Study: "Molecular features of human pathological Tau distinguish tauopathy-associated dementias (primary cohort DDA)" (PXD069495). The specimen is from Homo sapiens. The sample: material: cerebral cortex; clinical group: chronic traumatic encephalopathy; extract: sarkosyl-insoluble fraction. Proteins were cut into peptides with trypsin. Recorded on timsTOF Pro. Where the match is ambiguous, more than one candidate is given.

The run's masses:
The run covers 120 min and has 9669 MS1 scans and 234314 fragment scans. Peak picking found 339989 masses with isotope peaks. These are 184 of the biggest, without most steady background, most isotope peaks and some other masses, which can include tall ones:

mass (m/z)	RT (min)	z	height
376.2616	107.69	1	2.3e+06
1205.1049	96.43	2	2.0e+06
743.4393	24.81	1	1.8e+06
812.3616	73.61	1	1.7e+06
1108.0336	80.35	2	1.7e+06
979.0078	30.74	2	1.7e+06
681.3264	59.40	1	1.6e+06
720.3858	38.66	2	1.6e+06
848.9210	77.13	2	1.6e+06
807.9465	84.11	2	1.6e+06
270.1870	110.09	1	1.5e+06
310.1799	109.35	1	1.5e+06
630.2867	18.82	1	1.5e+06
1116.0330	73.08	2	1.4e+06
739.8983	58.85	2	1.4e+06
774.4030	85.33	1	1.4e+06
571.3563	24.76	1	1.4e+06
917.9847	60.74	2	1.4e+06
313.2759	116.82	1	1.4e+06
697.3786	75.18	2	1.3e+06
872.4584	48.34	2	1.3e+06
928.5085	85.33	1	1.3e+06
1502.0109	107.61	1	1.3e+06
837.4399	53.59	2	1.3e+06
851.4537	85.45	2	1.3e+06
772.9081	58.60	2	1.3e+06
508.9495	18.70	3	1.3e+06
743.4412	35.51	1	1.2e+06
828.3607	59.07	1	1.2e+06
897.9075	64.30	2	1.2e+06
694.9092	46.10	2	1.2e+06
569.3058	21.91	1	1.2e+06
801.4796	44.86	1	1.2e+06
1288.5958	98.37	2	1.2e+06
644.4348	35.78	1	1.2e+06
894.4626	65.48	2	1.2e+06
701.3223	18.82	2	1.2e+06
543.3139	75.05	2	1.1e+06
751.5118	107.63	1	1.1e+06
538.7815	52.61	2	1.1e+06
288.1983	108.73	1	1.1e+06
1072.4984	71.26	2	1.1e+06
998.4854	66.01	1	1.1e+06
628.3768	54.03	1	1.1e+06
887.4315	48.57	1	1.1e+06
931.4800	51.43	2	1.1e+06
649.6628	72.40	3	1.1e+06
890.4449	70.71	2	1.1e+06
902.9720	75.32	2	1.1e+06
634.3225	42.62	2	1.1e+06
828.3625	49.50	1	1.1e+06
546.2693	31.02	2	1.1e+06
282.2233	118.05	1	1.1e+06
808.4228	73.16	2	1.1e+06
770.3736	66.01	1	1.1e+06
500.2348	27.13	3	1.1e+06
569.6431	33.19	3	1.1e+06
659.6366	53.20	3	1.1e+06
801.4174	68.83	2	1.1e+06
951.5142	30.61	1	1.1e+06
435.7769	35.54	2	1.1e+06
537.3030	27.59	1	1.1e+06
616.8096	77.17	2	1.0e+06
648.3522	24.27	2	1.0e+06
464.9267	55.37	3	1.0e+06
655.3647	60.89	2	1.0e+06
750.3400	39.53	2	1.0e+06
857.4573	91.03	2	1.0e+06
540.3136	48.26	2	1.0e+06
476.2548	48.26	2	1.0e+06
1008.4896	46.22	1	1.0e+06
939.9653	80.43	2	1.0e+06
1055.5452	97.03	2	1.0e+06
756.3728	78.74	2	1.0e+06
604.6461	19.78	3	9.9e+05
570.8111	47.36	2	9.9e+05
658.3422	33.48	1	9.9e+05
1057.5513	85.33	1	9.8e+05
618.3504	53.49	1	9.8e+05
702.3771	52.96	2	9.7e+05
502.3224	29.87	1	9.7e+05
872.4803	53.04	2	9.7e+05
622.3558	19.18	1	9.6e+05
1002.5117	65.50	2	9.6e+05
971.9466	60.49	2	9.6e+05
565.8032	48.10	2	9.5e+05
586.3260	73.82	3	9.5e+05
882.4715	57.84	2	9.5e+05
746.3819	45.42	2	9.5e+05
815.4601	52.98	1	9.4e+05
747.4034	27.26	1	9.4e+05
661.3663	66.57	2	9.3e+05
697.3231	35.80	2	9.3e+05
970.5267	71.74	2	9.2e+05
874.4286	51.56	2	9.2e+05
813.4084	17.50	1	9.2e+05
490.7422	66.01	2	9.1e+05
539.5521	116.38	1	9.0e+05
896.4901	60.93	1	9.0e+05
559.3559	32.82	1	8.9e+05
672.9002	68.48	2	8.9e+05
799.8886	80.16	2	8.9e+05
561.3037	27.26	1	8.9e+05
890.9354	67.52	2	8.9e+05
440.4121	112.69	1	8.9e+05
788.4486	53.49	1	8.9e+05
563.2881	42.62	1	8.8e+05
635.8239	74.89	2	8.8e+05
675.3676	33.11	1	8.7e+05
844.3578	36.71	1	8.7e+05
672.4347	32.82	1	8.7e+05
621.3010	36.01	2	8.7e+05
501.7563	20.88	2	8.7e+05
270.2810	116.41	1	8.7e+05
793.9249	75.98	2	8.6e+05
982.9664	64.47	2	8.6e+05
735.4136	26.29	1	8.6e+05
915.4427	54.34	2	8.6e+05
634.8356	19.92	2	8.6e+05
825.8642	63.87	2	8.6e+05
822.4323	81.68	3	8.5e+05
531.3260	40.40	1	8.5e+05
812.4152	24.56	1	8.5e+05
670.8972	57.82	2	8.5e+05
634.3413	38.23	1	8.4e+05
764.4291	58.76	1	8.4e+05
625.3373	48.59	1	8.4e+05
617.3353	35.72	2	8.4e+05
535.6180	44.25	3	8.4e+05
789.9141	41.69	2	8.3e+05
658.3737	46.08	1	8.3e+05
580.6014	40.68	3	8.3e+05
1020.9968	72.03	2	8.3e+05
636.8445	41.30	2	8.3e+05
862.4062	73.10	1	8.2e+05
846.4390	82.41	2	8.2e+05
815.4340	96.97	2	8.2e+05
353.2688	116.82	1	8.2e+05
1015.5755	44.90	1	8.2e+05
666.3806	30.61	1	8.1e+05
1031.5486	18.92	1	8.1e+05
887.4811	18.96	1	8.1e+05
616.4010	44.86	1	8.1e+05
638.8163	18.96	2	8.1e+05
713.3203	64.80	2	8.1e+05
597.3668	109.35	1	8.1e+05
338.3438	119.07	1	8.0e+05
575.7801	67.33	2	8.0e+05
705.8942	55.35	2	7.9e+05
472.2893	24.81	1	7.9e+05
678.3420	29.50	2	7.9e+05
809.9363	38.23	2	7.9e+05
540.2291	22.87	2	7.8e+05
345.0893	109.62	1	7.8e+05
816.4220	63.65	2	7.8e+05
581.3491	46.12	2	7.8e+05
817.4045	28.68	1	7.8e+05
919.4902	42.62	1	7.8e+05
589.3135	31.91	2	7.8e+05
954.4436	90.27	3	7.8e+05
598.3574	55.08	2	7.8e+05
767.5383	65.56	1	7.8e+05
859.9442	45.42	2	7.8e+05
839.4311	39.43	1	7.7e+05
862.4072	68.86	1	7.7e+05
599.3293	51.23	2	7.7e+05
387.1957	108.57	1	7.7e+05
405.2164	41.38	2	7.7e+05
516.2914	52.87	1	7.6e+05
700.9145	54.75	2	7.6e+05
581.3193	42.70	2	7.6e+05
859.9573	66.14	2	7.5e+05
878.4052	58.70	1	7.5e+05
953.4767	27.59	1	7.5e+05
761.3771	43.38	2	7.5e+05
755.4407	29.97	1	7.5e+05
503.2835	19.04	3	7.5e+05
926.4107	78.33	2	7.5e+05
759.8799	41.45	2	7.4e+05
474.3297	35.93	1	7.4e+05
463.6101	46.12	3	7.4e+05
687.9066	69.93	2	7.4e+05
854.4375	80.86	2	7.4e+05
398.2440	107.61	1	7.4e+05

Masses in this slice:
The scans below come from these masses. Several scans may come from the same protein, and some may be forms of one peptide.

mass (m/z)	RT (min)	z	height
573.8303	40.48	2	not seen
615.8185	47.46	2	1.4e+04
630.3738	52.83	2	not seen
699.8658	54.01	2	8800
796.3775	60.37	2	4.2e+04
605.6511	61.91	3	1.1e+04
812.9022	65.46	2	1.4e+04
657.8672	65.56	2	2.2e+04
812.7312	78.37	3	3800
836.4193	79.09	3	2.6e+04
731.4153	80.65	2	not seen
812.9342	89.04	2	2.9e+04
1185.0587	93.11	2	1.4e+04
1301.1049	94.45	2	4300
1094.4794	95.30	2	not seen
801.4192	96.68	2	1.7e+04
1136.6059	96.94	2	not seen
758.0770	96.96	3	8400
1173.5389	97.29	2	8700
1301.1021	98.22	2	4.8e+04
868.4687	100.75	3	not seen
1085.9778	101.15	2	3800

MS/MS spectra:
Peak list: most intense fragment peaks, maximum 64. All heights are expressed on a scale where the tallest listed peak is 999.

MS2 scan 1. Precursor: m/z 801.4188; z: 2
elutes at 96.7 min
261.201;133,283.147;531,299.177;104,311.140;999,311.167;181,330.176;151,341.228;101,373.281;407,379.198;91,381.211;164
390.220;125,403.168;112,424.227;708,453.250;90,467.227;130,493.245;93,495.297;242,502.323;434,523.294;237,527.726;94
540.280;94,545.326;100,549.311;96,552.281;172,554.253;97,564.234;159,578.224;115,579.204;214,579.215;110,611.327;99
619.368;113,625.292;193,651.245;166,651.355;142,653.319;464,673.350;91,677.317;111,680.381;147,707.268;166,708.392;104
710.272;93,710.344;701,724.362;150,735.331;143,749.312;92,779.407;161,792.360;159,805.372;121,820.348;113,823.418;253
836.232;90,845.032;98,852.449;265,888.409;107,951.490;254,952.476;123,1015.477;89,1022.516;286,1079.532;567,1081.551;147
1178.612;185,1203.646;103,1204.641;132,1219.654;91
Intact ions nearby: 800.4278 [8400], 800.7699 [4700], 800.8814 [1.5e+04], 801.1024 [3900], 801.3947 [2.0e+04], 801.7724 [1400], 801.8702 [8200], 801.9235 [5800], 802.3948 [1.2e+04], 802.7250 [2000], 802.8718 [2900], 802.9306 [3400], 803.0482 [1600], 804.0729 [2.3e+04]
Proposed peptides:
1. YFLVGAGAIGC[+47.9847]ELLK | 0.90
Annotated peaks: 283.147 = a2 | 311.140 = b2 | 373.281 = y3 | 424.227 = b3 | 495.297 = a4 | 502.323 = y4 | 523.294 = b4 | 540.280 = y11^2+ | 651.355 = b6 | 653.319 = y5 | 710.344 = y6 | 779.407 = b8 | 823.418 = y7 | 951.490 = y9 | 1022.516 = y10 | 1079.532 = y11 | 1178.612 = y12

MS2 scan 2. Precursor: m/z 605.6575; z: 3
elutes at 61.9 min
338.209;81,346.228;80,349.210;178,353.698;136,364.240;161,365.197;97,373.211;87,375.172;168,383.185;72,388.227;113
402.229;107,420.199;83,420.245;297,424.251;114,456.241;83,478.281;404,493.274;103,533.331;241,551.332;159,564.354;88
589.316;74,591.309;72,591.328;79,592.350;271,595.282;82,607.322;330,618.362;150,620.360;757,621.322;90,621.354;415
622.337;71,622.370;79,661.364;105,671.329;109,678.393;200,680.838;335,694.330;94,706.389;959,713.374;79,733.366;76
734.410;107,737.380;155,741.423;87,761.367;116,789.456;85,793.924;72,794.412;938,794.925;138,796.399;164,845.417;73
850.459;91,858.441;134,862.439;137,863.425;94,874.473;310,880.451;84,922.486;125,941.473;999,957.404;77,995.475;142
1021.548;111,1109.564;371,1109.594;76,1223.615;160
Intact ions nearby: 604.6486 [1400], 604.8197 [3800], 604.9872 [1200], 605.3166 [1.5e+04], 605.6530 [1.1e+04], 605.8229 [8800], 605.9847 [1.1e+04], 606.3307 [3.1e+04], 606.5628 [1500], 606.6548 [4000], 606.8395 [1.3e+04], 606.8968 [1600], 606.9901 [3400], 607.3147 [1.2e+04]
Proposed peptides:
1. VELLHNPAFC[+71.0371]SLATTK | 0.99
Annotated peaks: 349.210 = y3 | 353.698 = b6^2+ | 365.197 = int. LHN | 373.211 = int. SLAT | 375.172 = int. C[+71.0371]SL | 402.229 = b7^2+ | 420.199 = int. HNPA | 420.245 = y4 | 478.281 = int. LLHN | 493.274 = int. ELLH | 533.331 = y5 | 564.354 = a5 | 592.350 = b5 | 620.360 = y6 | 678.393 = a6 | 680.838 = y12^2+ | 706.389 = b6 | 737.380 = y13^2+ | 793.924 = y14^2+ | 794.412 = y7 | 858.441 = y15^2+ | 874.473 = b8 | 941.473 = y8 | 995.475 = y9-NH3 | 1021.548 = b9 | 1109.564 = y10 | 1223.615 = y11

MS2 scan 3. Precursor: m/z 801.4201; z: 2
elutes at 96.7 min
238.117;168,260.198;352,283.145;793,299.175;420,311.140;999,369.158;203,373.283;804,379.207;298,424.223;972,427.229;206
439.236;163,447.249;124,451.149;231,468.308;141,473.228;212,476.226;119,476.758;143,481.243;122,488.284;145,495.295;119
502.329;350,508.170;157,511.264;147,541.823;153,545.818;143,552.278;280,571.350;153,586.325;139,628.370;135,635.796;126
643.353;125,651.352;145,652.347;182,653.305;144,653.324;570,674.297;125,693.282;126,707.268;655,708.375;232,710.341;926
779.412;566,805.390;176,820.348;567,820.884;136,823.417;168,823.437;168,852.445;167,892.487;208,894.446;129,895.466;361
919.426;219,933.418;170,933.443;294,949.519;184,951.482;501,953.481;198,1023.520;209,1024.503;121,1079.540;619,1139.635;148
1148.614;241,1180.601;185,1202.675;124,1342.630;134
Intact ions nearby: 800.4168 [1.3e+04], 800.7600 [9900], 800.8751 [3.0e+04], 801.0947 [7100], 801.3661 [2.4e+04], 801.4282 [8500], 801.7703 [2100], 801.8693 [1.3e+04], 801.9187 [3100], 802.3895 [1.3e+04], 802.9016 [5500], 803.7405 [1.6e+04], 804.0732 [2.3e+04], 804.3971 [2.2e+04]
The same precursor as scan 1 and at about the same time. The peaks in common include scan 1's b8, y3, y4, y5, y6, y7, y9 and y11.
Proposed peptides:
1. YFLVGAGAIGC[+47.9847]ELLK | 0.90
Annotated peaks: 260.198 = y2 | 283.145 = a2 | 311.140 = b2 | 373.283 = y3 | 424.223 = b3 | 451.149 = int. IGC[+47.9847]E | 502.329 = y4 | 651.352 = b6 | 653.324 = y5 | 708.375 = b7 | 710.341 = y6 | 779.412 = b8 | 823.417 = y7 | 892.487 = b9 | 894.446 = y8 | 949.519 = b10 | 951.482 = y9 | 1079.540 = y11 | 1342.630 = b13

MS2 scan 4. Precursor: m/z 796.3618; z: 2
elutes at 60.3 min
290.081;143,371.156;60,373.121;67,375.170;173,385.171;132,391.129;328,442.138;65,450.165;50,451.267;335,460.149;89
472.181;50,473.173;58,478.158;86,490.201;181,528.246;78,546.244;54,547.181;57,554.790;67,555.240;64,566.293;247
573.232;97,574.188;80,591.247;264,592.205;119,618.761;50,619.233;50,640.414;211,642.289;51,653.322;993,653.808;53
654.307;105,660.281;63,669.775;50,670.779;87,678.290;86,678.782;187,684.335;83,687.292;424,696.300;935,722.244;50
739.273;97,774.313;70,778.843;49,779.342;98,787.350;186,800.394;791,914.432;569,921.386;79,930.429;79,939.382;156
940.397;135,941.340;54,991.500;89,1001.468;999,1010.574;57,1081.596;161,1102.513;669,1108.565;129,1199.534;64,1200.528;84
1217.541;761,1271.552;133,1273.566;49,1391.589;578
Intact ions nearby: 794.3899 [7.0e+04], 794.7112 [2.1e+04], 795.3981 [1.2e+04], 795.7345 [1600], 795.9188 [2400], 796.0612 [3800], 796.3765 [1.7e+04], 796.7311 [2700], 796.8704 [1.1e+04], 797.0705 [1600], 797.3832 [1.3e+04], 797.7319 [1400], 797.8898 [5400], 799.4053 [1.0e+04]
Proposed peptides:
1. SIC[+71.0371]DTSNFSDYIR | 0.99
Annotated peaks: 290.081 = int. C[+71.0371]D | 375.170 = b3 | 391.129 = int. C[+71.0371]DT | 451.267 = y3 | 472.181 = b4-H2O | 478.158 = int. C[+71.0371]DTS | 490.201 = b4 | 566.293 = y4 | 573.232 = b5-H2O | 591.247 = b5 | 653.322 = y5 | 687.292 = y11-H2O^2+ | 696.300 = y11^2+ | 774.313 = b7-H2O | 787.350 = p-H2O^2+ | 800.394 = y6 | 914.432 = y7 | 921.386 = b8-H2O | 939.382 = b8 | 1001.468 = y8 | 1102.513 = y9 | 1199.534 = y10-H2O | 1200.528 = y10-NH3 | 1217.541 = y10 | 1391.589 = y11

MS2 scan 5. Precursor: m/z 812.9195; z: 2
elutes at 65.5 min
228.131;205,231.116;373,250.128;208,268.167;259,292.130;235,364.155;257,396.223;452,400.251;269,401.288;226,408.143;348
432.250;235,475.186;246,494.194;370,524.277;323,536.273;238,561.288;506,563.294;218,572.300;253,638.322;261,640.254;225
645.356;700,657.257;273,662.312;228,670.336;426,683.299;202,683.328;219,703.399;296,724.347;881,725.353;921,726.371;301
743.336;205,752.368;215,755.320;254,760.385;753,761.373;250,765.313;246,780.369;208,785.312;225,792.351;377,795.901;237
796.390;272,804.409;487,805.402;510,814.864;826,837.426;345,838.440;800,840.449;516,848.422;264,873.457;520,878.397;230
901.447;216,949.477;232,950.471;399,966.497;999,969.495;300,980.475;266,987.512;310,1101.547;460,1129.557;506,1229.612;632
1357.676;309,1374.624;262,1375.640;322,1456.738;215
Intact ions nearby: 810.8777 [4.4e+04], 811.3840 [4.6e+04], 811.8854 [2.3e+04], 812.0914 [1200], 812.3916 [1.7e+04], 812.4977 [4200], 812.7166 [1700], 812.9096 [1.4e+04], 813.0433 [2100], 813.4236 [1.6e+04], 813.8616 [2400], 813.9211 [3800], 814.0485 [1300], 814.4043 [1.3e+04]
Proposed peptides:
1. PAVQQNNLDEDLIR | 0.99
Annotated peaks: 268.167 = b3 | 396.223 = b4 | 401.288 = y3 | 524.277 = b5 | 638.322 = b6 | 645.356 = y5 | 670.336 = y11-H2O^2+ | 752.368 = b7 | 760.385 = y6 | 804.409 = p-NH3^2+ | 848.422 = b8-NH3 | 873.457 = y7 | 969.495 = y8-H2O | 980.475 = b9 | 987.512 = y8 | 1101.547 = y9 | 1229.612 = y10 | 1357.676 = y11 | 1456.738 = y12

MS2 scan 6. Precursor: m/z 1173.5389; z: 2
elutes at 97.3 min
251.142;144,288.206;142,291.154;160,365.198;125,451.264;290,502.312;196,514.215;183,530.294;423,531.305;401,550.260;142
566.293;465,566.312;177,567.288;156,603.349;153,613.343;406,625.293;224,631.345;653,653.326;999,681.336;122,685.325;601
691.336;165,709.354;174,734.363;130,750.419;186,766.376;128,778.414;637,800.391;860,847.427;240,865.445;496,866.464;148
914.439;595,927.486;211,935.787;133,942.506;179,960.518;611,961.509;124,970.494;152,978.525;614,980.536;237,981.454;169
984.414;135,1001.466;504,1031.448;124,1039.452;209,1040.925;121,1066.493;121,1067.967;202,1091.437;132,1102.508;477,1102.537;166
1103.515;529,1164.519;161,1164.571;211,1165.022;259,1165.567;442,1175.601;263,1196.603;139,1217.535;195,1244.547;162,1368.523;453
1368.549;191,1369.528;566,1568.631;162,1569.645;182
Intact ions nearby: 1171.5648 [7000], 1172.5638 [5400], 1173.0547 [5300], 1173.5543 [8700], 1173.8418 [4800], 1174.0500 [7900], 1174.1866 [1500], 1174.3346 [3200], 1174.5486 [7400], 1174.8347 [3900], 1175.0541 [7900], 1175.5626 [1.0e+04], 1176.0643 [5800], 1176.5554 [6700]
Compared with scan 4, this peptide measures about 754.35 Da heavier. Recurring here: scan 4's y3, y4, y5, y6, y7, y8, y9 and y10. Moved by the same mass: scan 4's b4 to 1244.547 (b11 here).
Proposed peptides:
1. VLGPYTFSIC[+47.9847]DTSNFSDYIR | 0.90
Annotated peaks: 288.206 = y2 | 451.264 = y3 | 530.294 = b5 | 566.293 = y4 | 603.349 = a6 | 613.343 = b6-H2O | 631.345 = b6 | 653.326 = y5 | 709.354 = int. PYTFSI | 750.419 = a7 | 778.414 = b7 | 800.391 = y6 | 847.427 = b8-H2O | 865.445 = b8 | 914.439 = y7 | 960.518 = b9-H2O | 978.525 = b9 | 1001.466 = y8 | 1102.508 = y9 | 1103.515 = y9 M+1 | 1164.519 = p-H2O^2+ | 1165.022 = p-NH3^2+ | 1217.535 = y10 | 1244.547 = b11 | 1368.549 = y11 | 1568.631 = y13 | 1569.645 = y13 M+1

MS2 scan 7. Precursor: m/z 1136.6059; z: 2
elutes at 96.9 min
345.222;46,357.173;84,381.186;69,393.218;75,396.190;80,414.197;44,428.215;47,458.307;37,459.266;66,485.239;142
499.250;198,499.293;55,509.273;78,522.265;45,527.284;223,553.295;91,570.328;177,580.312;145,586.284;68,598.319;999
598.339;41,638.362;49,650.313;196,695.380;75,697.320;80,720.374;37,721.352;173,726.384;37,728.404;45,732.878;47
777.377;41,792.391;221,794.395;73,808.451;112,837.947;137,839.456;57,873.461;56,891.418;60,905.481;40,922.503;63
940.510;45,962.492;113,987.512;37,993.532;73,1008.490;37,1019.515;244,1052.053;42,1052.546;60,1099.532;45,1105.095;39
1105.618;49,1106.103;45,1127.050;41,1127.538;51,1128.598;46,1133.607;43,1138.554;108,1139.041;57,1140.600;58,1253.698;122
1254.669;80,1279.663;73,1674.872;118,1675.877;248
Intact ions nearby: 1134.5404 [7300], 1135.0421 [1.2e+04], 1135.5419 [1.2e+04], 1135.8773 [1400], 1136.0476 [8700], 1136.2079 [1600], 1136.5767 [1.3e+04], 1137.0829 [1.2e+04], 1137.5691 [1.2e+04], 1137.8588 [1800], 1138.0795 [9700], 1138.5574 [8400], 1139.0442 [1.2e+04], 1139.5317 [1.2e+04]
Proposed peptides:
1. VAAGDLAPINAFIGGLAAQEVM[+15.9949]K | 0.99
Annotated peaks: 357.173 = int. QEV | 393.218 = y3 | 396.190 = b5-H2O | 414.197 = b5 | 428.215 = int. AQEV | 509.273 = b6-H2O | 522.265 = y4 | 527.284 = b6 | 580.312 = b7-H2O | 598.319 = b7 | 650.313 = y5 | 695.380 = b8 | 721.352 = y6 | 732.878 = y14^2+ | 792.391 = y7 | 808.451 = b9 | 837.947 = y16^2+ | 873.461 = y17^2+ | 905.481 = y8 | 922.503 = b10 | 962.492 = y9 | 987.512 = y19^2+ | 993.532 = b11 | 1019.515 = y10 | 1140.600 = b12 | 1253.698 = b13 | 1279.663 = y12 | 1674.872 = y16

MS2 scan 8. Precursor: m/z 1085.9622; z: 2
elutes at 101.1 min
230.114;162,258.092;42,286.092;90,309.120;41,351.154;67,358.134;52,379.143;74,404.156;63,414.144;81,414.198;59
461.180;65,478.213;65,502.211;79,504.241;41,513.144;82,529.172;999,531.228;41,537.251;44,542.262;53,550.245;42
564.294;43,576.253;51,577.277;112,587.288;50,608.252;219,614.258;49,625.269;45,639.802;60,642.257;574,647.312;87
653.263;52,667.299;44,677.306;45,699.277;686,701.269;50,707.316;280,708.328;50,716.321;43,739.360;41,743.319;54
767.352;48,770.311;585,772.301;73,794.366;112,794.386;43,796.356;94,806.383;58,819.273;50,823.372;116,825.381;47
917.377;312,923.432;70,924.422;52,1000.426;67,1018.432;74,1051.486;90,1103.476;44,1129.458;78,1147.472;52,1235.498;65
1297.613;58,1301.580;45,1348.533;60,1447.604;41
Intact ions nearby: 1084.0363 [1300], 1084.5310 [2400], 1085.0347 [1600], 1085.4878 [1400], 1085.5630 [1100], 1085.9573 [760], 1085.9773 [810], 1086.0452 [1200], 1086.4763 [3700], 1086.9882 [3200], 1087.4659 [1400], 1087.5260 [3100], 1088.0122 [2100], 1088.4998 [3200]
Proposed peptides:
1. [-17.0265]-QC[+71.0371]QDLGAFTESMVVFGC[+71.0371]PN | 0.99
Annotated peaks: 230.114 = y2 | 258.092 = a2 | 379.143 = int. FGC[+71.0371] | 404.156 = y3 | 414.144 = b3 | 414.198 = int. QDLG | 461.180 = y4 | 478.213 = int. VFGC[+71.0371] | 529.172 = b4 | 608.252 = y5 | 614.258 = a5 | 642.257 = b5 | 699.277 = b6 | 707.316 = y6 | 770.311 = b7 | 806.383 = y7 | 917.377 = b8 | 1000.426 = b9-H2O | 1018.432 = b9 | 1129.458 = b10-H2O | 1147.472 = b10 | 1348.533 = b12-NH3 | 1447.604 = b13-NH3

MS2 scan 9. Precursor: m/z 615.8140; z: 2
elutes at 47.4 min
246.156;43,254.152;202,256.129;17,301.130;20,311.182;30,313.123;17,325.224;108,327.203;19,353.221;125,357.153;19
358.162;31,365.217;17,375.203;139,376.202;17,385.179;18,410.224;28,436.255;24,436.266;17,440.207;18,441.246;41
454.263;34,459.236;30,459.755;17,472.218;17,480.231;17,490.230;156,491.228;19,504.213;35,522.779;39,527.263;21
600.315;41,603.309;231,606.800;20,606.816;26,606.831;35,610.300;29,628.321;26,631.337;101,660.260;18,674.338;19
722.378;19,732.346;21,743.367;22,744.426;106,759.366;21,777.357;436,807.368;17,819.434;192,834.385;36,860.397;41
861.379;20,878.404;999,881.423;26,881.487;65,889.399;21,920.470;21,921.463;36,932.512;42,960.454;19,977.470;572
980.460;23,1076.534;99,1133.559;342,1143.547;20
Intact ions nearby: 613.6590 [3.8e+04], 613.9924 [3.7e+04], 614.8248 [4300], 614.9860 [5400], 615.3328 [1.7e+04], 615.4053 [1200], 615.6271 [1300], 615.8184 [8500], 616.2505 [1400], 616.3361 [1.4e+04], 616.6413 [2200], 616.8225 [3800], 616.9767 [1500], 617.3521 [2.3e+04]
Proposed peptides:
1. PGVVTC[+71.0371]LDEAR | 0.99
Annotated peaks: 246.156 = y2 | 254.152 = b3 | 325.224 = a4 | 353.221 = b4 | 358.162 = int. LDE | 375.203 = y3 | 436.255 = b5-H2O | 454.263 = b5 | 472.218 = y4-H2O | 480.231 = y8-H2O^2+ | 490.230 = y4 | 504.213 = int. TC[+71.0371]LD | 600.315 = a6 | 603.309 = y5 | 606.800 = p-H2O^2+ | 610.300 = b6-H2O | 628.321 = b6 | 777.357 = y6 | 860.397 = y7-H2O | 861.379 = y7-NH3 | 878.404 = y7 | 960.454 = y8-NH3 | 977.470 = y8 | 1076.534 = y9 | 1133.559 = y10

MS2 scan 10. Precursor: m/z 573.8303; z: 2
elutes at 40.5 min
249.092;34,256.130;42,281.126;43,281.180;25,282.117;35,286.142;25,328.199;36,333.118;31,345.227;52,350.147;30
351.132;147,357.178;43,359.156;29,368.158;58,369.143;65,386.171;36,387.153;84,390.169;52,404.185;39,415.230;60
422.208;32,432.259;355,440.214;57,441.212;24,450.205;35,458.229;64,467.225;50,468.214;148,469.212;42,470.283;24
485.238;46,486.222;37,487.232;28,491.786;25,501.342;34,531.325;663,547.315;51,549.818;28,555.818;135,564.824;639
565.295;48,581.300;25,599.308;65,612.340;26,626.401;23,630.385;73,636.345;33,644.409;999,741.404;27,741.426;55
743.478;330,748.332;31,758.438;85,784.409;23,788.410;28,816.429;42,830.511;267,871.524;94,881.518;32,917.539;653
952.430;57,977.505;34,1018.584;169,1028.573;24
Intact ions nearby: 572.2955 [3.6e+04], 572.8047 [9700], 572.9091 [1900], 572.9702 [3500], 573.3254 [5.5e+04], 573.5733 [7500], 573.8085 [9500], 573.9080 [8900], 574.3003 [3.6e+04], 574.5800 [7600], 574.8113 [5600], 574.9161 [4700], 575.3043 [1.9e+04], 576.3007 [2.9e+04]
Proposed peptides:
1. QTSSVLVSGLR | 0.99
Annotated peaks: 328.199 = y3-NH3 | 345.227 = y3 | 386.171 = b4-H2O | 387.153 = b4-NH3 | 404.185 = b4 | 415.230 = y4-NH3 | 432.259 = y4 | 485.238 = b5-H2O | 486.222 = b5-NH3 | 531.325 = y5 | 564.824 = p-H2O^2+ | 599.308 = b6-NH3 | 626.401 = y6-H2O | 644.409 = y6 | 743.478 = y7 | 784.409 = b8-H2O | 830.511 = y8 | 917.539 = y9 | 1018.584 = y10

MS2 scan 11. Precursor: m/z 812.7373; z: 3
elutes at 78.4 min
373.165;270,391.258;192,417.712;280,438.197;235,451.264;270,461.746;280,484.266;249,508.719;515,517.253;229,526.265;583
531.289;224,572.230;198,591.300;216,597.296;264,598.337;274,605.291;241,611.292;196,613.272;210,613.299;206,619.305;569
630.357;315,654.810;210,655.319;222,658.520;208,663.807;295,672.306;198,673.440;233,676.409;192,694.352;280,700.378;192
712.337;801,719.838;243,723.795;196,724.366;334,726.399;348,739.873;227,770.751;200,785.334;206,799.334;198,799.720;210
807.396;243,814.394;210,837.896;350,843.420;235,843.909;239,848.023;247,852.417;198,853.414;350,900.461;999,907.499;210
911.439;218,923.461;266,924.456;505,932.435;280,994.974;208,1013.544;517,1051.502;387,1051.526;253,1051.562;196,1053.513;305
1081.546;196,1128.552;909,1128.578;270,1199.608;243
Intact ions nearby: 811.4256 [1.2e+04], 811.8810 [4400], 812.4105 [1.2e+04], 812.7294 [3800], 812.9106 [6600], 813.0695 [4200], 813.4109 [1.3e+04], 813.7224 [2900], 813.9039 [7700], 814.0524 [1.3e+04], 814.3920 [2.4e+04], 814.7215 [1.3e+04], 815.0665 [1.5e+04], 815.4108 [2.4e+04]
Proposed peptides:
1. VTLHDQGTAQWADLSSQFYLR | 0.99
Annotated peaks: 417.712 = b8-H2O^2+ | 451.264 = b4 | 517.253 = b10-H2O^2+ | 526.265 = b10^2+ | 591.300 = y10-H2O^2+ | 598.337 = y4 | 619.305 = b11^2+ | 654.810 = b12^2+ | 694.352 = b6 | 712.337 = b13^2+ | 726.399 = y5 | 843.420 = y14^2+ | 852.417 = b8 | 900.461 = y7 | 911.439 = b17-NH3^2+ | 923.461 = b9 | 1013.544 = y8 | 1051.526 = b10 | 1128.578 = y9 | 1199.608 = y10

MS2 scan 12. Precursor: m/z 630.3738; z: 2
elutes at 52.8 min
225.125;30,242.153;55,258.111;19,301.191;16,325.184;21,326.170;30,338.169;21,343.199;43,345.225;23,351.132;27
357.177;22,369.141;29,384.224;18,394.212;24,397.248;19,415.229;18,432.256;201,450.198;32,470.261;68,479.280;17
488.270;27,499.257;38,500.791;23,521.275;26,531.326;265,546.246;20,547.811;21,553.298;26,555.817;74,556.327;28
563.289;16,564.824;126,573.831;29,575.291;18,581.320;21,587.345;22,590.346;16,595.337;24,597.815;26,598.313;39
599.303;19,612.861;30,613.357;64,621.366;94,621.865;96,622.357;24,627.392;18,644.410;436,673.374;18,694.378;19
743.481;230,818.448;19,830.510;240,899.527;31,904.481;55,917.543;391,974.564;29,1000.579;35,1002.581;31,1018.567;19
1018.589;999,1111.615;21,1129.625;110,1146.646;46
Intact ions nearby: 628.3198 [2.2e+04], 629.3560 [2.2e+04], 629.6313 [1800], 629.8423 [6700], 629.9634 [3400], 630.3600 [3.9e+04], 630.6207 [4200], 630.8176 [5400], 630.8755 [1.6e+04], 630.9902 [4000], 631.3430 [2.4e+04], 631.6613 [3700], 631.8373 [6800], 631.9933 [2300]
Compared with scan 10, the neutral mass is about 113.09 Da heavier. The peaks in common include that scan's y3, y4, y5, y6, y7, y8, y9 and y10.
Proposed peptides:
1. LQTSSVLVSGLR | 0.99
Annotated peaks: 225.125 = b2-NH3 | 242.153 = b2 | 325.184 = b3-H2O | 326.170 = b3-NH3 | 343.199 = b3 | 345.225 = y3 | 415.229 = y4-NH3 | 432.256 = y4 | 499.257 = b5-H2O | 500.791 = y10-H2O^2+ | 531.326 = y5 | 564.824 = y11-H2O^2+ | 573.831 = y11^2+ | 599.303 = b6-NH3 | 621.366 = p-H2O^2+ | 621.865 = p-H2O^2+ M+1 | 644.410 = y6 | 743.481 = y7 | 830.510 = y8 | 899.527 = y9-H2O | 917.543 = y9 | 1000.579 = y10-H2O | 1018.589 = y10 | 1129.625 = y11-NH3 | 1146.646 = y11

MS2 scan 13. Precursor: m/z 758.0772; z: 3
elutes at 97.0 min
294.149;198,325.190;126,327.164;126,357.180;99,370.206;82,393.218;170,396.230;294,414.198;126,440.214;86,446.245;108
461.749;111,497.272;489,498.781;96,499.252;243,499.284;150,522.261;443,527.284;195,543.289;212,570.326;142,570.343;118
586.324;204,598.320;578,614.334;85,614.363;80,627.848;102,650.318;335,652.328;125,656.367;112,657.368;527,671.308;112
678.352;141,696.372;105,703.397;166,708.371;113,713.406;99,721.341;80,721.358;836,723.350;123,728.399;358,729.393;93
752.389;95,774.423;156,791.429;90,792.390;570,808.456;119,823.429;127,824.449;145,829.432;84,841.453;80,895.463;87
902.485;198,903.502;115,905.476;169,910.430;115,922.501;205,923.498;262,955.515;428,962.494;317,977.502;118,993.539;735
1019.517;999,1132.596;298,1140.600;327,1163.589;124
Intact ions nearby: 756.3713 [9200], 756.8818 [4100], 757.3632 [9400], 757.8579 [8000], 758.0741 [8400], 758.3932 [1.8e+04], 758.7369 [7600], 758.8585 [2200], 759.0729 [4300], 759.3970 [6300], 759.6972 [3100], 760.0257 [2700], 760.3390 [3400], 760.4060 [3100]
The same neutral mass as scan 7, in a different charge state and at about the same time. Recurring here: scan 7's y3, y4, y5, y6, y7, y8, y9 and y10.
Proposed peptides:
1. VAAGDLAPINAFIGGLAAQEVM[+15.9949]K | 0.99
Annotated peaks: 294.149 = y2 | 357.180 = int. QEV | 393.218 = y3 | 414.198 = b5 | 499.284 = a6 | 522.261 = y4 | 527.284 = b6 | 543.289 = int. PINAF | 570.326 = a7 | 586.324 = y5-CH4SO | 598.320 = b7 | 650.318 = y5 | 721.358 = y6 | 728.399 = y7-CH4SO | 752.389 = p-NH3^3+ | 792.390 = y7 | 808.456 = b9 | 829.432 = y16-NH3^2+ | 905.476 = y8 | 922.501 = b10 | 955.515 = y10-CH4SO | 962.494 = y9 | 993.539 = b11 | 1019.517 = y10 | 1132.596 = y11 | 1140.600 = b12

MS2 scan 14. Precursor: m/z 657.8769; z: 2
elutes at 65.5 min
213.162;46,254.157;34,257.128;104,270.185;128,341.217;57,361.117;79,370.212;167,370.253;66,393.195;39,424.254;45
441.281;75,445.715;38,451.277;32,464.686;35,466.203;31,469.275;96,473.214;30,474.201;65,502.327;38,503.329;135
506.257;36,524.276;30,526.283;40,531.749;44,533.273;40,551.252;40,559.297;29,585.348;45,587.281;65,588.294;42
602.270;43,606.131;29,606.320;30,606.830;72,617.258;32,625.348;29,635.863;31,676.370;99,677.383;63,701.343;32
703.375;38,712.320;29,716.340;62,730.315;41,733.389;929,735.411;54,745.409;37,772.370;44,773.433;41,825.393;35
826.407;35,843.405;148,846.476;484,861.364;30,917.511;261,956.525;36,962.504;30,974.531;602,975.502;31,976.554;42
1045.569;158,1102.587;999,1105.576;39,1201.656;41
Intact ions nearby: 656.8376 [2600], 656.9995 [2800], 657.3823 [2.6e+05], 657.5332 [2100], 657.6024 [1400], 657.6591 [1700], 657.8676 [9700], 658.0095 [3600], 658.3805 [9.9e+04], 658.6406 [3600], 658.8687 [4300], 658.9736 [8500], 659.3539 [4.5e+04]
Proposed peptides:
1. LVGAGAIGC[+71.0371]ELLK | 0.99
Annotated peaks: 213.162 = b2 | 270.185 = b3 | 341.217 = b4 | 361.117 = int. GC[+71.0371]E | 441.281 = a6 | 469.275 = b6 | 474.201 = int. IGC[+71.0371]E | 502.327 = y4 | 676.370 = y5 | 733.389 = y6 | 846.476 = y7 | 917.511 = y8 | 956.525 = y9-H2O | 974.531 = y9 | 1045.569 = y10 | 1102.587 = y11 | 1201.656 = y12

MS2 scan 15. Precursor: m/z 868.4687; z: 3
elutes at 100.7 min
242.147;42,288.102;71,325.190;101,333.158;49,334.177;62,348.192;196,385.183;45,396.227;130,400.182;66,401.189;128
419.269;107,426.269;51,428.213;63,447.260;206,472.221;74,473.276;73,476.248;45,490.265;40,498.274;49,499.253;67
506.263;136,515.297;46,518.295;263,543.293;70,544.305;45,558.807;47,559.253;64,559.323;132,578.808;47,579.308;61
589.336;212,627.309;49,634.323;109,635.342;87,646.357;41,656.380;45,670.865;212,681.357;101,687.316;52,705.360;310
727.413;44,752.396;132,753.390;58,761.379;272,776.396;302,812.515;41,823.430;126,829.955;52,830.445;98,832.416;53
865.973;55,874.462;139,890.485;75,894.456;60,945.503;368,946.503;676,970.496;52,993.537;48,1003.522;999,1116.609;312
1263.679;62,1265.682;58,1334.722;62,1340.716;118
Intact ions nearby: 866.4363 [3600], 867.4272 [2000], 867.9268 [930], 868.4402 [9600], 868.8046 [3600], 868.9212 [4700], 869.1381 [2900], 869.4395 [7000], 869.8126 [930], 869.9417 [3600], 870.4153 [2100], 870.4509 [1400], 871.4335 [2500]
Proposed peptides:
1. LAYVAAGDLAPINAFIGGLAAQEVMK | 0.99
Annotated peaks: 325.190 = int. PIN | 333.158 = int. NAF | 334.177 = int. AYV | 348.192 = b3 | 396.227 = int. APIN | 400.182 = int. AAQE | 428.213 = int. AQEV | 447.260 = b4 | 506.263 = y4 | 518.295 = b5 | 543.293 = int. PINAF | 558.807 = y11^2+ | 589.336 = b6 | 634.323 = y5 | 646.357 = b7 | 656.380 = int. PINAFI | 705.360 = y6 | 761.379 = b8 | 776.396 = y7 | 829.955 = y16^2+ | 874.462 = b9 | 945.503 = b10 | 946.503 = y9 | 1003.522 = y10 | 1116.609 = y11 | 1263.679 = y12 | 1334.722 = y13 | 1340.716 = b14

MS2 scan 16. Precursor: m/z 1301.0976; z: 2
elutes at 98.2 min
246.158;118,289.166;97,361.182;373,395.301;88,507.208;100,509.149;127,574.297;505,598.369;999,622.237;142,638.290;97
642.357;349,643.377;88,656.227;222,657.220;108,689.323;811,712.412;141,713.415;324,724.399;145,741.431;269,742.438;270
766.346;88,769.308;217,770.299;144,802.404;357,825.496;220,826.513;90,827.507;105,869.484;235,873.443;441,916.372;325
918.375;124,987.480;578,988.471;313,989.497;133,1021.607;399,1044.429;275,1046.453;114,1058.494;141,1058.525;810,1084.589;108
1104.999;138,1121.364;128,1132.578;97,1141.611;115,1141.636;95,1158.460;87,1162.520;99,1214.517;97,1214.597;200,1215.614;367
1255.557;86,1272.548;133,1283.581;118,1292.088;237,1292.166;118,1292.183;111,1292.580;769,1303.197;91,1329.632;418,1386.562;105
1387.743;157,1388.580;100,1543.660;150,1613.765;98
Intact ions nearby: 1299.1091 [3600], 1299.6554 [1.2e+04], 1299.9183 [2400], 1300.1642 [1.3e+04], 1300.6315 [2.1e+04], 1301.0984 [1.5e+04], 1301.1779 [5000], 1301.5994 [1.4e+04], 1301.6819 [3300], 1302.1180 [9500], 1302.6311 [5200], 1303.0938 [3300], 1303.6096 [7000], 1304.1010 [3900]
Proposed peptides:
1. IYDDDFFQNLDGVANALDNVDAR via the M+1 peak | 0.45
2. IYDDDFFQN[+0.9840]LDGVANALDNVDAR | 0.30
Deamidation and a 13C precursor both add about 1 Da.
Annotated peaks (top candidate): 246.158 = y2 | 361.182 = y3 | 507.208 = b4 | 509.149 = int. YDDD | 574.297 = y5 | 622.237 = b5 | 689.323 = y6 | 769.308 = b6 | 802.404 = y7 | 873.443 = y8 | 916.372 = b7 | 987.480 = y9 | 1044.429 = b8 | 1058.525 = y10 | 1104.999 = y20^2+ | 1158.460 = b9 | 1162.520 = y21^2+ | 1214.597 = y12 | 1292.088 = p-NH3^2+ | 1292.580 = p-NH3^2+ M+1 | 1329.632 = y13 | 1386.562 = b11

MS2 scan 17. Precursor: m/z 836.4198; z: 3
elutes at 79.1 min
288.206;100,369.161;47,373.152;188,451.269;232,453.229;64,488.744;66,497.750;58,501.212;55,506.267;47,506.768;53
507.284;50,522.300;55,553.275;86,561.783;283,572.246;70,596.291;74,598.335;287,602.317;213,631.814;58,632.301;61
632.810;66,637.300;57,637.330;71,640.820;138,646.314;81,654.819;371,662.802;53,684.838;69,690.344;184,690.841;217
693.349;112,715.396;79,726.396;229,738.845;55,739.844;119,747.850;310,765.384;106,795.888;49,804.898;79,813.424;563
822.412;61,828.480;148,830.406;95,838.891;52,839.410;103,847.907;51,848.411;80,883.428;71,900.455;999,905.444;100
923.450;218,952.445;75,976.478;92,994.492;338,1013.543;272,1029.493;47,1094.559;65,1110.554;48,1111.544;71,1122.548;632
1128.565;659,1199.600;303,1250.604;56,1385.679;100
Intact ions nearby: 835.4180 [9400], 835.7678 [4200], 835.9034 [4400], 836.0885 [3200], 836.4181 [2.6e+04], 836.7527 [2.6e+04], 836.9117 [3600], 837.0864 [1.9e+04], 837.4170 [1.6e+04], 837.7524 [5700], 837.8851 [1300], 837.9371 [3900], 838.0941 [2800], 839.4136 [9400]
Against scan 11, this peptide measures about 71.05 Da heavier. Shared peaks include that scan's y4, y5, y7, y8, y9 and y10. Shifted by that mass: scan 11's b4 to 522.300 (b5 here), b6 to 765.384 (b7 here), b8 to 923.450 (b9 here), b9 to 994.492 (b10 here), b10 to 1122.548 (b11 here).
Proposed peptides:
1. AVTLHDQGTAQWADLSSQFYLR | 0.99
Annotated peaks: 288.206 = y2 | 373.152 = int. WAD | 451.269 = y3 | 453.229 = b9-H2O^2+ | 488.744 = b10-H2O^2+ | 497.750 = b10^2+ | 507.284 = y8^2+ | 522.300 = b5 | 553.275 = b11-NH3^2+ | 561.783 = b11^2+ | 598.335 = y4 | 637.330 = b6 | 646.314 = b12-NH3^2+ | 654.819 = b12^2+ | 684.838 = y11-NH3^2+ | 690.344 = b13^2+ | 690.841 = b13^2+ M+1 | 693.349 = y11^2+ | 726.396 = y5 | 738.845 = b14-H2O^2+ | 747.850 = b14^2+ | 765.384 = b7 | 795.888 = b15-NH3^2+ | 813.424 = y6 | 822.412 = b8 | 830.406 = p-H2O^3+ | 838.891 = b16-H2O^2+ | 839.410 = b16-NH3^2+ | 847.907 = b16^2+ | 848.411 = b16^2+ M+1 | 883.428 = y7-NH3 | 900.455 = y7 | 905.444 = b9-H2O | 923.450 = b9 | 976.478 = b10-H2O | 994.492 = b10 | 1013.543 = y8 | 1094.559 = a11 | 1110.554 = y9-H2O | 1111.544 = y9-NH3 | 1122.548 = b11 | 1128.565 = y9 | 1199.600 = y10 | 1385.679 = y11

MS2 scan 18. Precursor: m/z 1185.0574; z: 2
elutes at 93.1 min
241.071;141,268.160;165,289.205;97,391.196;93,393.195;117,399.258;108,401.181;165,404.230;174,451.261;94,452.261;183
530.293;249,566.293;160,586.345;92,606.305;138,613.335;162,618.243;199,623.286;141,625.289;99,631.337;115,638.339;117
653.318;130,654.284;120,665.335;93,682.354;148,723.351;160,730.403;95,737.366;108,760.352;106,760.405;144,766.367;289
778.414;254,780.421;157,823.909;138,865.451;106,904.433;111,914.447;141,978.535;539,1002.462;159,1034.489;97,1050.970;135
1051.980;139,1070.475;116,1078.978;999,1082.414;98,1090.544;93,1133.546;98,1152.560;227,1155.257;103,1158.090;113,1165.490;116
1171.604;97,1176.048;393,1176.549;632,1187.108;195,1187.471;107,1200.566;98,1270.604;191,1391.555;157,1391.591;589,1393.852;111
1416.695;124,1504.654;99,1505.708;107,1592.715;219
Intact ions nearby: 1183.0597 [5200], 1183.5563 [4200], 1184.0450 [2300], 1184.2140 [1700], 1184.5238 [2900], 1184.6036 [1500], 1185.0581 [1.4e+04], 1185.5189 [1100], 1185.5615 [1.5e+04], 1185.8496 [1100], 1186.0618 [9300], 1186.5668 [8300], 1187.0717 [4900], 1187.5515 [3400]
Compared with scan 6, the neutral mass is about 23.04 Da heavier. Recurring here: scan 6's b6, b7, b8, b9, y3, y4, y5 and y7. Shifted by that mass: scan 6's y11 to 1391.591.
Proposed peptides:
1. VLGPYTFSIC[+71.0371]DTSNFSDYIR | 0.99
Annotated peaks: 451.261 = y3 | 530.293 = b5 | 566.293 = y4 | 613.335 = b6-H2O | 631.337 = b6 | 653.318 = y5 | 760.405 = b7-H2O | 778.414 = b7 | 865.451 = b8 | 914.447 = y7 | 978.535 = b9 | 1070.475 = y18-NH3^2+ | 1078.978 = y18^2+ | 1152.560 = b10 | 1176.048 = p-H2O^2+ | 1176.549 = p-NH3^2+ | 1391.591 = y11 | 1504.654 = y12

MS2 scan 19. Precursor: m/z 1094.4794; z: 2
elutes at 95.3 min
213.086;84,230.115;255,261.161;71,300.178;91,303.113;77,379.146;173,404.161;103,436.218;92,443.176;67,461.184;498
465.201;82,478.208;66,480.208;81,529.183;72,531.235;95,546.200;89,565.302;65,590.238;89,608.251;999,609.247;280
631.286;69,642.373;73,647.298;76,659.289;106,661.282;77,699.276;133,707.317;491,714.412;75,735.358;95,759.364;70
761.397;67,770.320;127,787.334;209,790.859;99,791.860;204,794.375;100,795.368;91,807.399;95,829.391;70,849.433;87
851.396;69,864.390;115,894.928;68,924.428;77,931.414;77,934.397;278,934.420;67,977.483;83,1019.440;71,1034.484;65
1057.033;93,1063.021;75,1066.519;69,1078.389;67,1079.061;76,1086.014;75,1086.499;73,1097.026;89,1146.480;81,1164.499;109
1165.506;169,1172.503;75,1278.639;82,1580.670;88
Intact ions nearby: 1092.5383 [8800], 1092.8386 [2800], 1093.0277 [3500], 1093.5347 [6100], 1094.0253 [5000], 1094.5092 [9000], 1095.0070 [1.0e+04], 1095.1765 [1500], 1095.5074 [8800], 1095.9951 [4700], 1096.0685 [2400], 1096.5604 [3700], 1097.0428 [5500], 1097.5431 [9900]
Relative to scan 8, the neutral mass is about 17.03 Da heavier. The peaks in common include scan 8's y2, y3, y4, y5 and y6. Shifted by that mass: scan 8's b4 to 546.200, b5 to 659.289, b7 to 787.334, b8 to 934.420, b10 to 1164.499.
Proposed peptides:
1. QC[+71.0371]QDLGAFTESMVVFGC[+71.0371]PN | 0.99
Annotated peaks: 213.086 = y2-NH3 | 230.115 = y2 | 303.113 = b2 | 379.146 = int. FGC[+71.0371] | 404.161 = y3 | 461.184 = y4 | 465.201 = int. FTES | 546.200 = b4 | 608.251 = y5 | 631.286 = a5 | 659.289 = b5 | 699.276 = b6-NH3 | 707.317 = y6 | 770.320 = b7-NH3 | 787.334 = b7 | 934.420 = b8 | 1146.480 = b10-H2O | 1164.499 = b10

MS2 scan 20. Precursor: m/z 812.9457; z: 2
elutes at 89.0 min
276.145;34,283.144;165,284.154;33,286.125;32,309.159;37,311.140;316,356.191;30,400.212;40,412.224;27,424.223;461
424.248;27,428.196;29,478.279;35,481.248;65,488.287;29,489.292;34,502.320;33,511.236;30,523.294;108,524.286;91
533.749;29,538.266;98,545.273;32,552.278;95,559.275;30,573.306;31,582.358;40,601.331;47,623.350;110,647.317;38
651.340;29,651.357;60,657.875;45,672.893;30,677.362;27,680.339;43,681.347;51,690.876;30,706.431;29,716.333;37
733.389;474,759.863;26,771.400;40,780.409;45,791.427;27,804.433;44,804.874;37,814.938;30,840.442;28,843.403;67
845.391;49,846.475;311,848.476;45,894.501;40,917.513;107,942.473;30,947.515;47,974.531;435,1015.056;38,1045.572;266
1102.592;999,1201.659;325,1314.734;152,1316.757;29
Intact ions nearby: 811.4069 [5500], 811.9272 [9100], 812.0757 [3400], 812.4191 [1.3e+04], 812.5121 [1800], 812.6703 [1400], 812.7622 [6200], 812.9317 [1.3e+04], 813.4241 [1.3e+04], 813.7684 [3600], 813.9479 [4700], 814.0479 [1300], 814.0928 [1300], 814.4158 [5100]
Relative to scan 3, the neutral mass is about 23.05 Da heavier. Recurring here: that scan's b2, b3, b6 and y4. Moved by the same mass: scan 3's y6 to 733.389, y7 to 846.475, y8 to 917.513, y9 to 974.531, y11 to 1102.592.
Proposed peptides:
1. YFLVGAGAIGC[+71.0371]ELLK | 0.99
Annotated peaks: 283.144 = a2 | 311.140 = b2 | 424.223 = b3 | 502.320 = y4 | 523.294 = b4 | 601.331 = y12^2+ | 623.350 = a6 | 651.357 = b6 | 657.875 = y13^2+ | 733.389 = y6 | 804.433 = p-NH3^2+ | 846.475 = y7 | 917.513 = y8 | 974.531 = y9 | 1045.572 = y10 | 1102.592 = y11 | 1201.659 = y12 | 1314.734 = y13

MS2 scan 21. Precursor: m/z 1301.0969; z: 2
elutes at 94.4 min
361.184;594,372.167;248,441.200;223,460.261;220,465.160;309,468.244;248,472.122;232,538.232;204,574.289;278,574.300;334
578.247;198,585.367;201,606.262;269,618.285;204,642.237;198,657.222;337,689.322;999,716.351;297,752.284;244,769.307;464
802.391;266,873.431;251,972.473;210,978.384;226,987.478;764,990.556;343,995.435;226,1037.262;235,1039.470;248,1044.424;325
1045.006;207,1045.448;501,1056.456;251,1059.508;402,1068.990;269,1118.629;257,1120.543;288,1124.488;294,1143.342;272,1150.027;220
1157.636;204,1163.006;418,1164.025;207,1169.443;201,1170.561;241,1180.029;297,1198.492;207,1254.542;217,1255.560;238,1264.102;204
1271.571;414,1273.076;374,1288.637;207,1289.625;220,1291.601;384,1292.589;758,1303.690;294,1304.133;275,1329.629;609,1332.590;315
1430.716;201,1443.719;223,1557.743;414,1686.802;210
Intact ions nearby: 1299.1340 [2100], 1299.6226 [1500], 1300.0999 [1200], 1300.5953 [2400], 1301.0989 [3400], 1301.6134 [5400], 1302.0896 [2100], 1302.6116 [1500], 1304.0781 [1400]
Proposed peptides:
1. IYDDDFFQN[+0.9840]LDGVANALDNVDAR | 0.60
Annotated peaks: 361.184 = y3 | 574.300 = y5 | 689.322 = y6 | 769.307 = b6 | 802.391 = y7 | 873.431 = y8 | 987.478 = y9 | 1039.470 = y19-NH3^2+ | 1044.424 = b8 | 1163.006 = y21^2+ | 1254.542 = b10-H2O | 1292.589 = p-NH3^2+ | 1329.629 = y13 | 1557.743 = y15

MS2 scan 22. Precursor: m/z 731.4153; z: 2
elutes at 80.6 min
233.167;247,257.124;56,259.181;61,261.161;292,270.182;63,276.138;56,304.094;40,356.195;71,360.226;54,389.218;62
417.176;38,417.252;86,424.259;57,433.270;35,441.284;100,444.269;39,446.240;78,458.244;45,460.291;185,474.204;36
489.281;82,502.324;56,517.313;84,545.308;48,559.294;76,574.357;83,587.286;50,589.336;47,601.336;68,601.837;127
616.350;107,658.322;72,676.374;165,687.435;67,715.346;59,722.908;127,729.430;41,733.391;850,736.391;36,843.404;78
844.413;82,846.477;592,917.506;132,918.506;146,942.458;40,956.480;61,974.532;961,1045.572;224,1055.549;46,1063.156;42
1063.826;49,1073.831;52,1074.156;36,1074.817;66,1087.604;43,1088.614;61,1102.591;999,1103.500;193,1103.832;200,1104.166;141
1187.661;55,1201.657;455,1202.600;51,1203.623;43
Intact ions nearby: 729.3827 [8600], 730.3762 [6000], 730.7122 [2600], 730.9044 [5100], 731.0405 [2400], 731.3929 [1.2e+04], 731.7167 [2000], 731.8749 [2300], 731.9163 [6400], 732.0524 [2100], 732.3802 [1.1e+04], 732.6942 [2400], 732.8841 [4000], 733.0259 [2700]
Against scan 14, the neutral mass is about 147.08 Da heavier. The peaks in common include scan 14's y5, y6, y7, y8, y9, y10, y11 and y12. Moved by the same mass: scan 14's b3 to 417.252 (b4 here), b6 to 616.350 (b7 here).
Proposed peptides:
1. FLVGAGAIGC[+71.0371]ELLK | 0.99
Annotated peaks: 233.167 = a2 | 257.124 = int. GAGA | 261.161 = b2 | 270.182 = int. LVG | 304.094 = int. C[+71.0371]E | 360.226 = b3 | 417.252 = b4 | 474.204 = int. IGC[+71.0371]E | 502.324 = y4 | 517.313 = a6 | 545.308 = b6 | 601.336 = y12^2+ | 616.350 = b7 | 676.374 = y5 | 722.908 = p-NH3^2+ | 729.430 = b8 | 733.391 = y6 | 846.477 = y7 | 917.506 = y8 | 918.506 = y8 M+1 | 974.532 = y9 | 1045.572 = y10 | 1102.591 = y11 | 1201.657 = y12

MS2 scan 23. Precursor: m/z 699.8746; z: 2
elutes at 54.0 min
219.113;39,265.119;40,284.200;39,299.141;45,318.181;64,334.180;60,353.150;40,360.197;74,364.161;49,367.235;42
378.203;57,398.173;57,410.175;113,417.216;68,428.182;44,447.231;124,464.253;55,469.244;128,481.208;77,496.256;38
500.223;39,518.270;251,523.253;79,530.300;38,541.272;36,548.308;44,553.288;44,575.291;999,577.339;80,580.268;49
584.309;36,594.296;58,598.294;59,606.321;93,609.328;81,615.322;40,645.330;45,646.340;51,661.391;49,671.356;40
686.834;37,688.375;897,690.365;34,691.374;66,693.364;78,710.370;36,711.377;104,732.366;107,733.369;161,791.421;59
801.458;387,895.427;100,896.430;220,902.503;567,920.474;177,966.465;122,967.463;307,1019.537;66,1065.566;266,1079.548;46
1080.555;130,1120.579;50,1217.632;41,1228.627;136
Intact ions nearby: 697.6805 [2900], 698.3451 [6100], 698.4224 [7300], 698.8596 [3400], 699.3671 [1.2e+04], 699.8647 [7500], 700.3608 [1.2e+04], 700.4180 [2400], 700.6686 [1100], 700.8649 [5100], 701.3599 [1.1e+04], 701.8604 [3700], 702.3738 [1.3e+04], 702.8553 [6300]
Proposed peptides:
1. VAYYTLIGASGQR | 0.99
Annotated peaks: 265.119 = int. YT | 334.180 = b3 | 360.197 = y3 | 378.203 = int. YTL | 398.173 = int. AYY | 428.182 = int. YYT | 447.231 = y4 | 518.270 = y5 | 575.291 = y6 | 580.268 = b5-H2O | 598.294 = b5 | 671.356 = y7-NH3 | 688.375 = y7 | 693.364 = b6-H2O | 711.377 = b6 | 801.458 = y8 | 902.503 = y9 | 1065.566 = y10 | 1228.627 = y11

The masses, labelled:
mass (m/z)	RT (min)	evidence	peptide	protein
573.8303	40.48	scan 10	QTSSVLVSGLR	UBA1
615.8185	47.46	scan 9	PGVVTC[+71.0371]LDEAR	UBA1
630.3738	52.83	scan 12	LQTSSVLVSGLR	UBA1
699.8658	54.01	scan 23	VAYYTLIGASGQR	C3
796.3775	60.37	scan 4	SIC[+71.0371]DTSNFSDYIR	UBA1
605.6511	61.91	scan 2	VELLHNPAFC[+71.0371]SLATTK	C3
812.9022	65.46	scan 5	PAVQQNNLDEDLIR	UBA1
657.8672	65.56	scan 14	LVGAGAIGC[+71.0371]ELLK	UBA1 (or a close relative)
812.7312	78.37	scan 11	VTLHDQGTAQWADLSSQFYLR	UBA1
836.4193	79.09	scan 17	AVTLHDQGTAQWADLSSQFYLR	UBA1
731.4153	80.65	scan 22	FLVGAGAIGC[+71.0371]ELLK	UBA1
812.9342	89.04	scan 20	YFLVGAGAIGC[+71.0371]ELLK	UBA1
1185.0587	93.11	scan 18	VLGPYTFSIC[+71.0371]DTSNFSDYIR	UBA1
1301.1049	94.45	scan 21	IYDDDFFQN[+0.9840]LDGVANALDNVDAR (uncertain)	UBA1, if the peptide is right
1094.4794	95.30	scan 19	QC[+71.0371]QDLGAFTESMVVFGC[+71.0371]PN	C3
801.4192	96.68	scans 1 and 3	YFLVGAGAIGC[+47.9847]ELLK	UBA1
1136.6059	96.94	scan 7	VAAGDLAPINAFIGGLAAQEVM[+15.9949]K	UBA1
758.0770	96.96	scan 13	VAAGDLAPINAFIGGLAAQEVM[+15.9949]K	UBA1
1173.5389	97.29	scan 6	VLGPYTFSIC[+47.9847]DTSNFSDYIR	UBA1
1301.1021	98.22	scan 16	IYDDDFFQNLDGVANALDNVDAR via the M+1 peak (only a guess)	UBA1, if the peptide is right
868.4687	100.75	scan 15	LAYVAAGDLAPINAFIGGLAAQEVMK	UBA1
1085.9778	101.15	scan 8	[-17.0265]-QC[+71.0371]QDLGAFTESMVVFGC[+71.0371]PN	C3

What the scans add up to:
- Scans 1, 3, 4, 5, 6, 7, 9, 10, 11, 12, 13, 14, 15, 17, 18, 20 and 22: 13 peptides of Ubiquitin-like modifier-activating enzyme 1 (UBA1, P22314). These scans cover residues 70-81, 98-119, 229-239, 269-288, 371-384, 386-411 and 471-485 of its 1058 residues. 1 of the peptides could also come from a close relative. Scans 16 and 21 may belong here too.
- Scans 2, 8, 19 and 23: 3 peptides of Complement C3 (C3, P01024). These scans cover residues 532-544, 864-879 and 1645-1663 of its 1663 residues.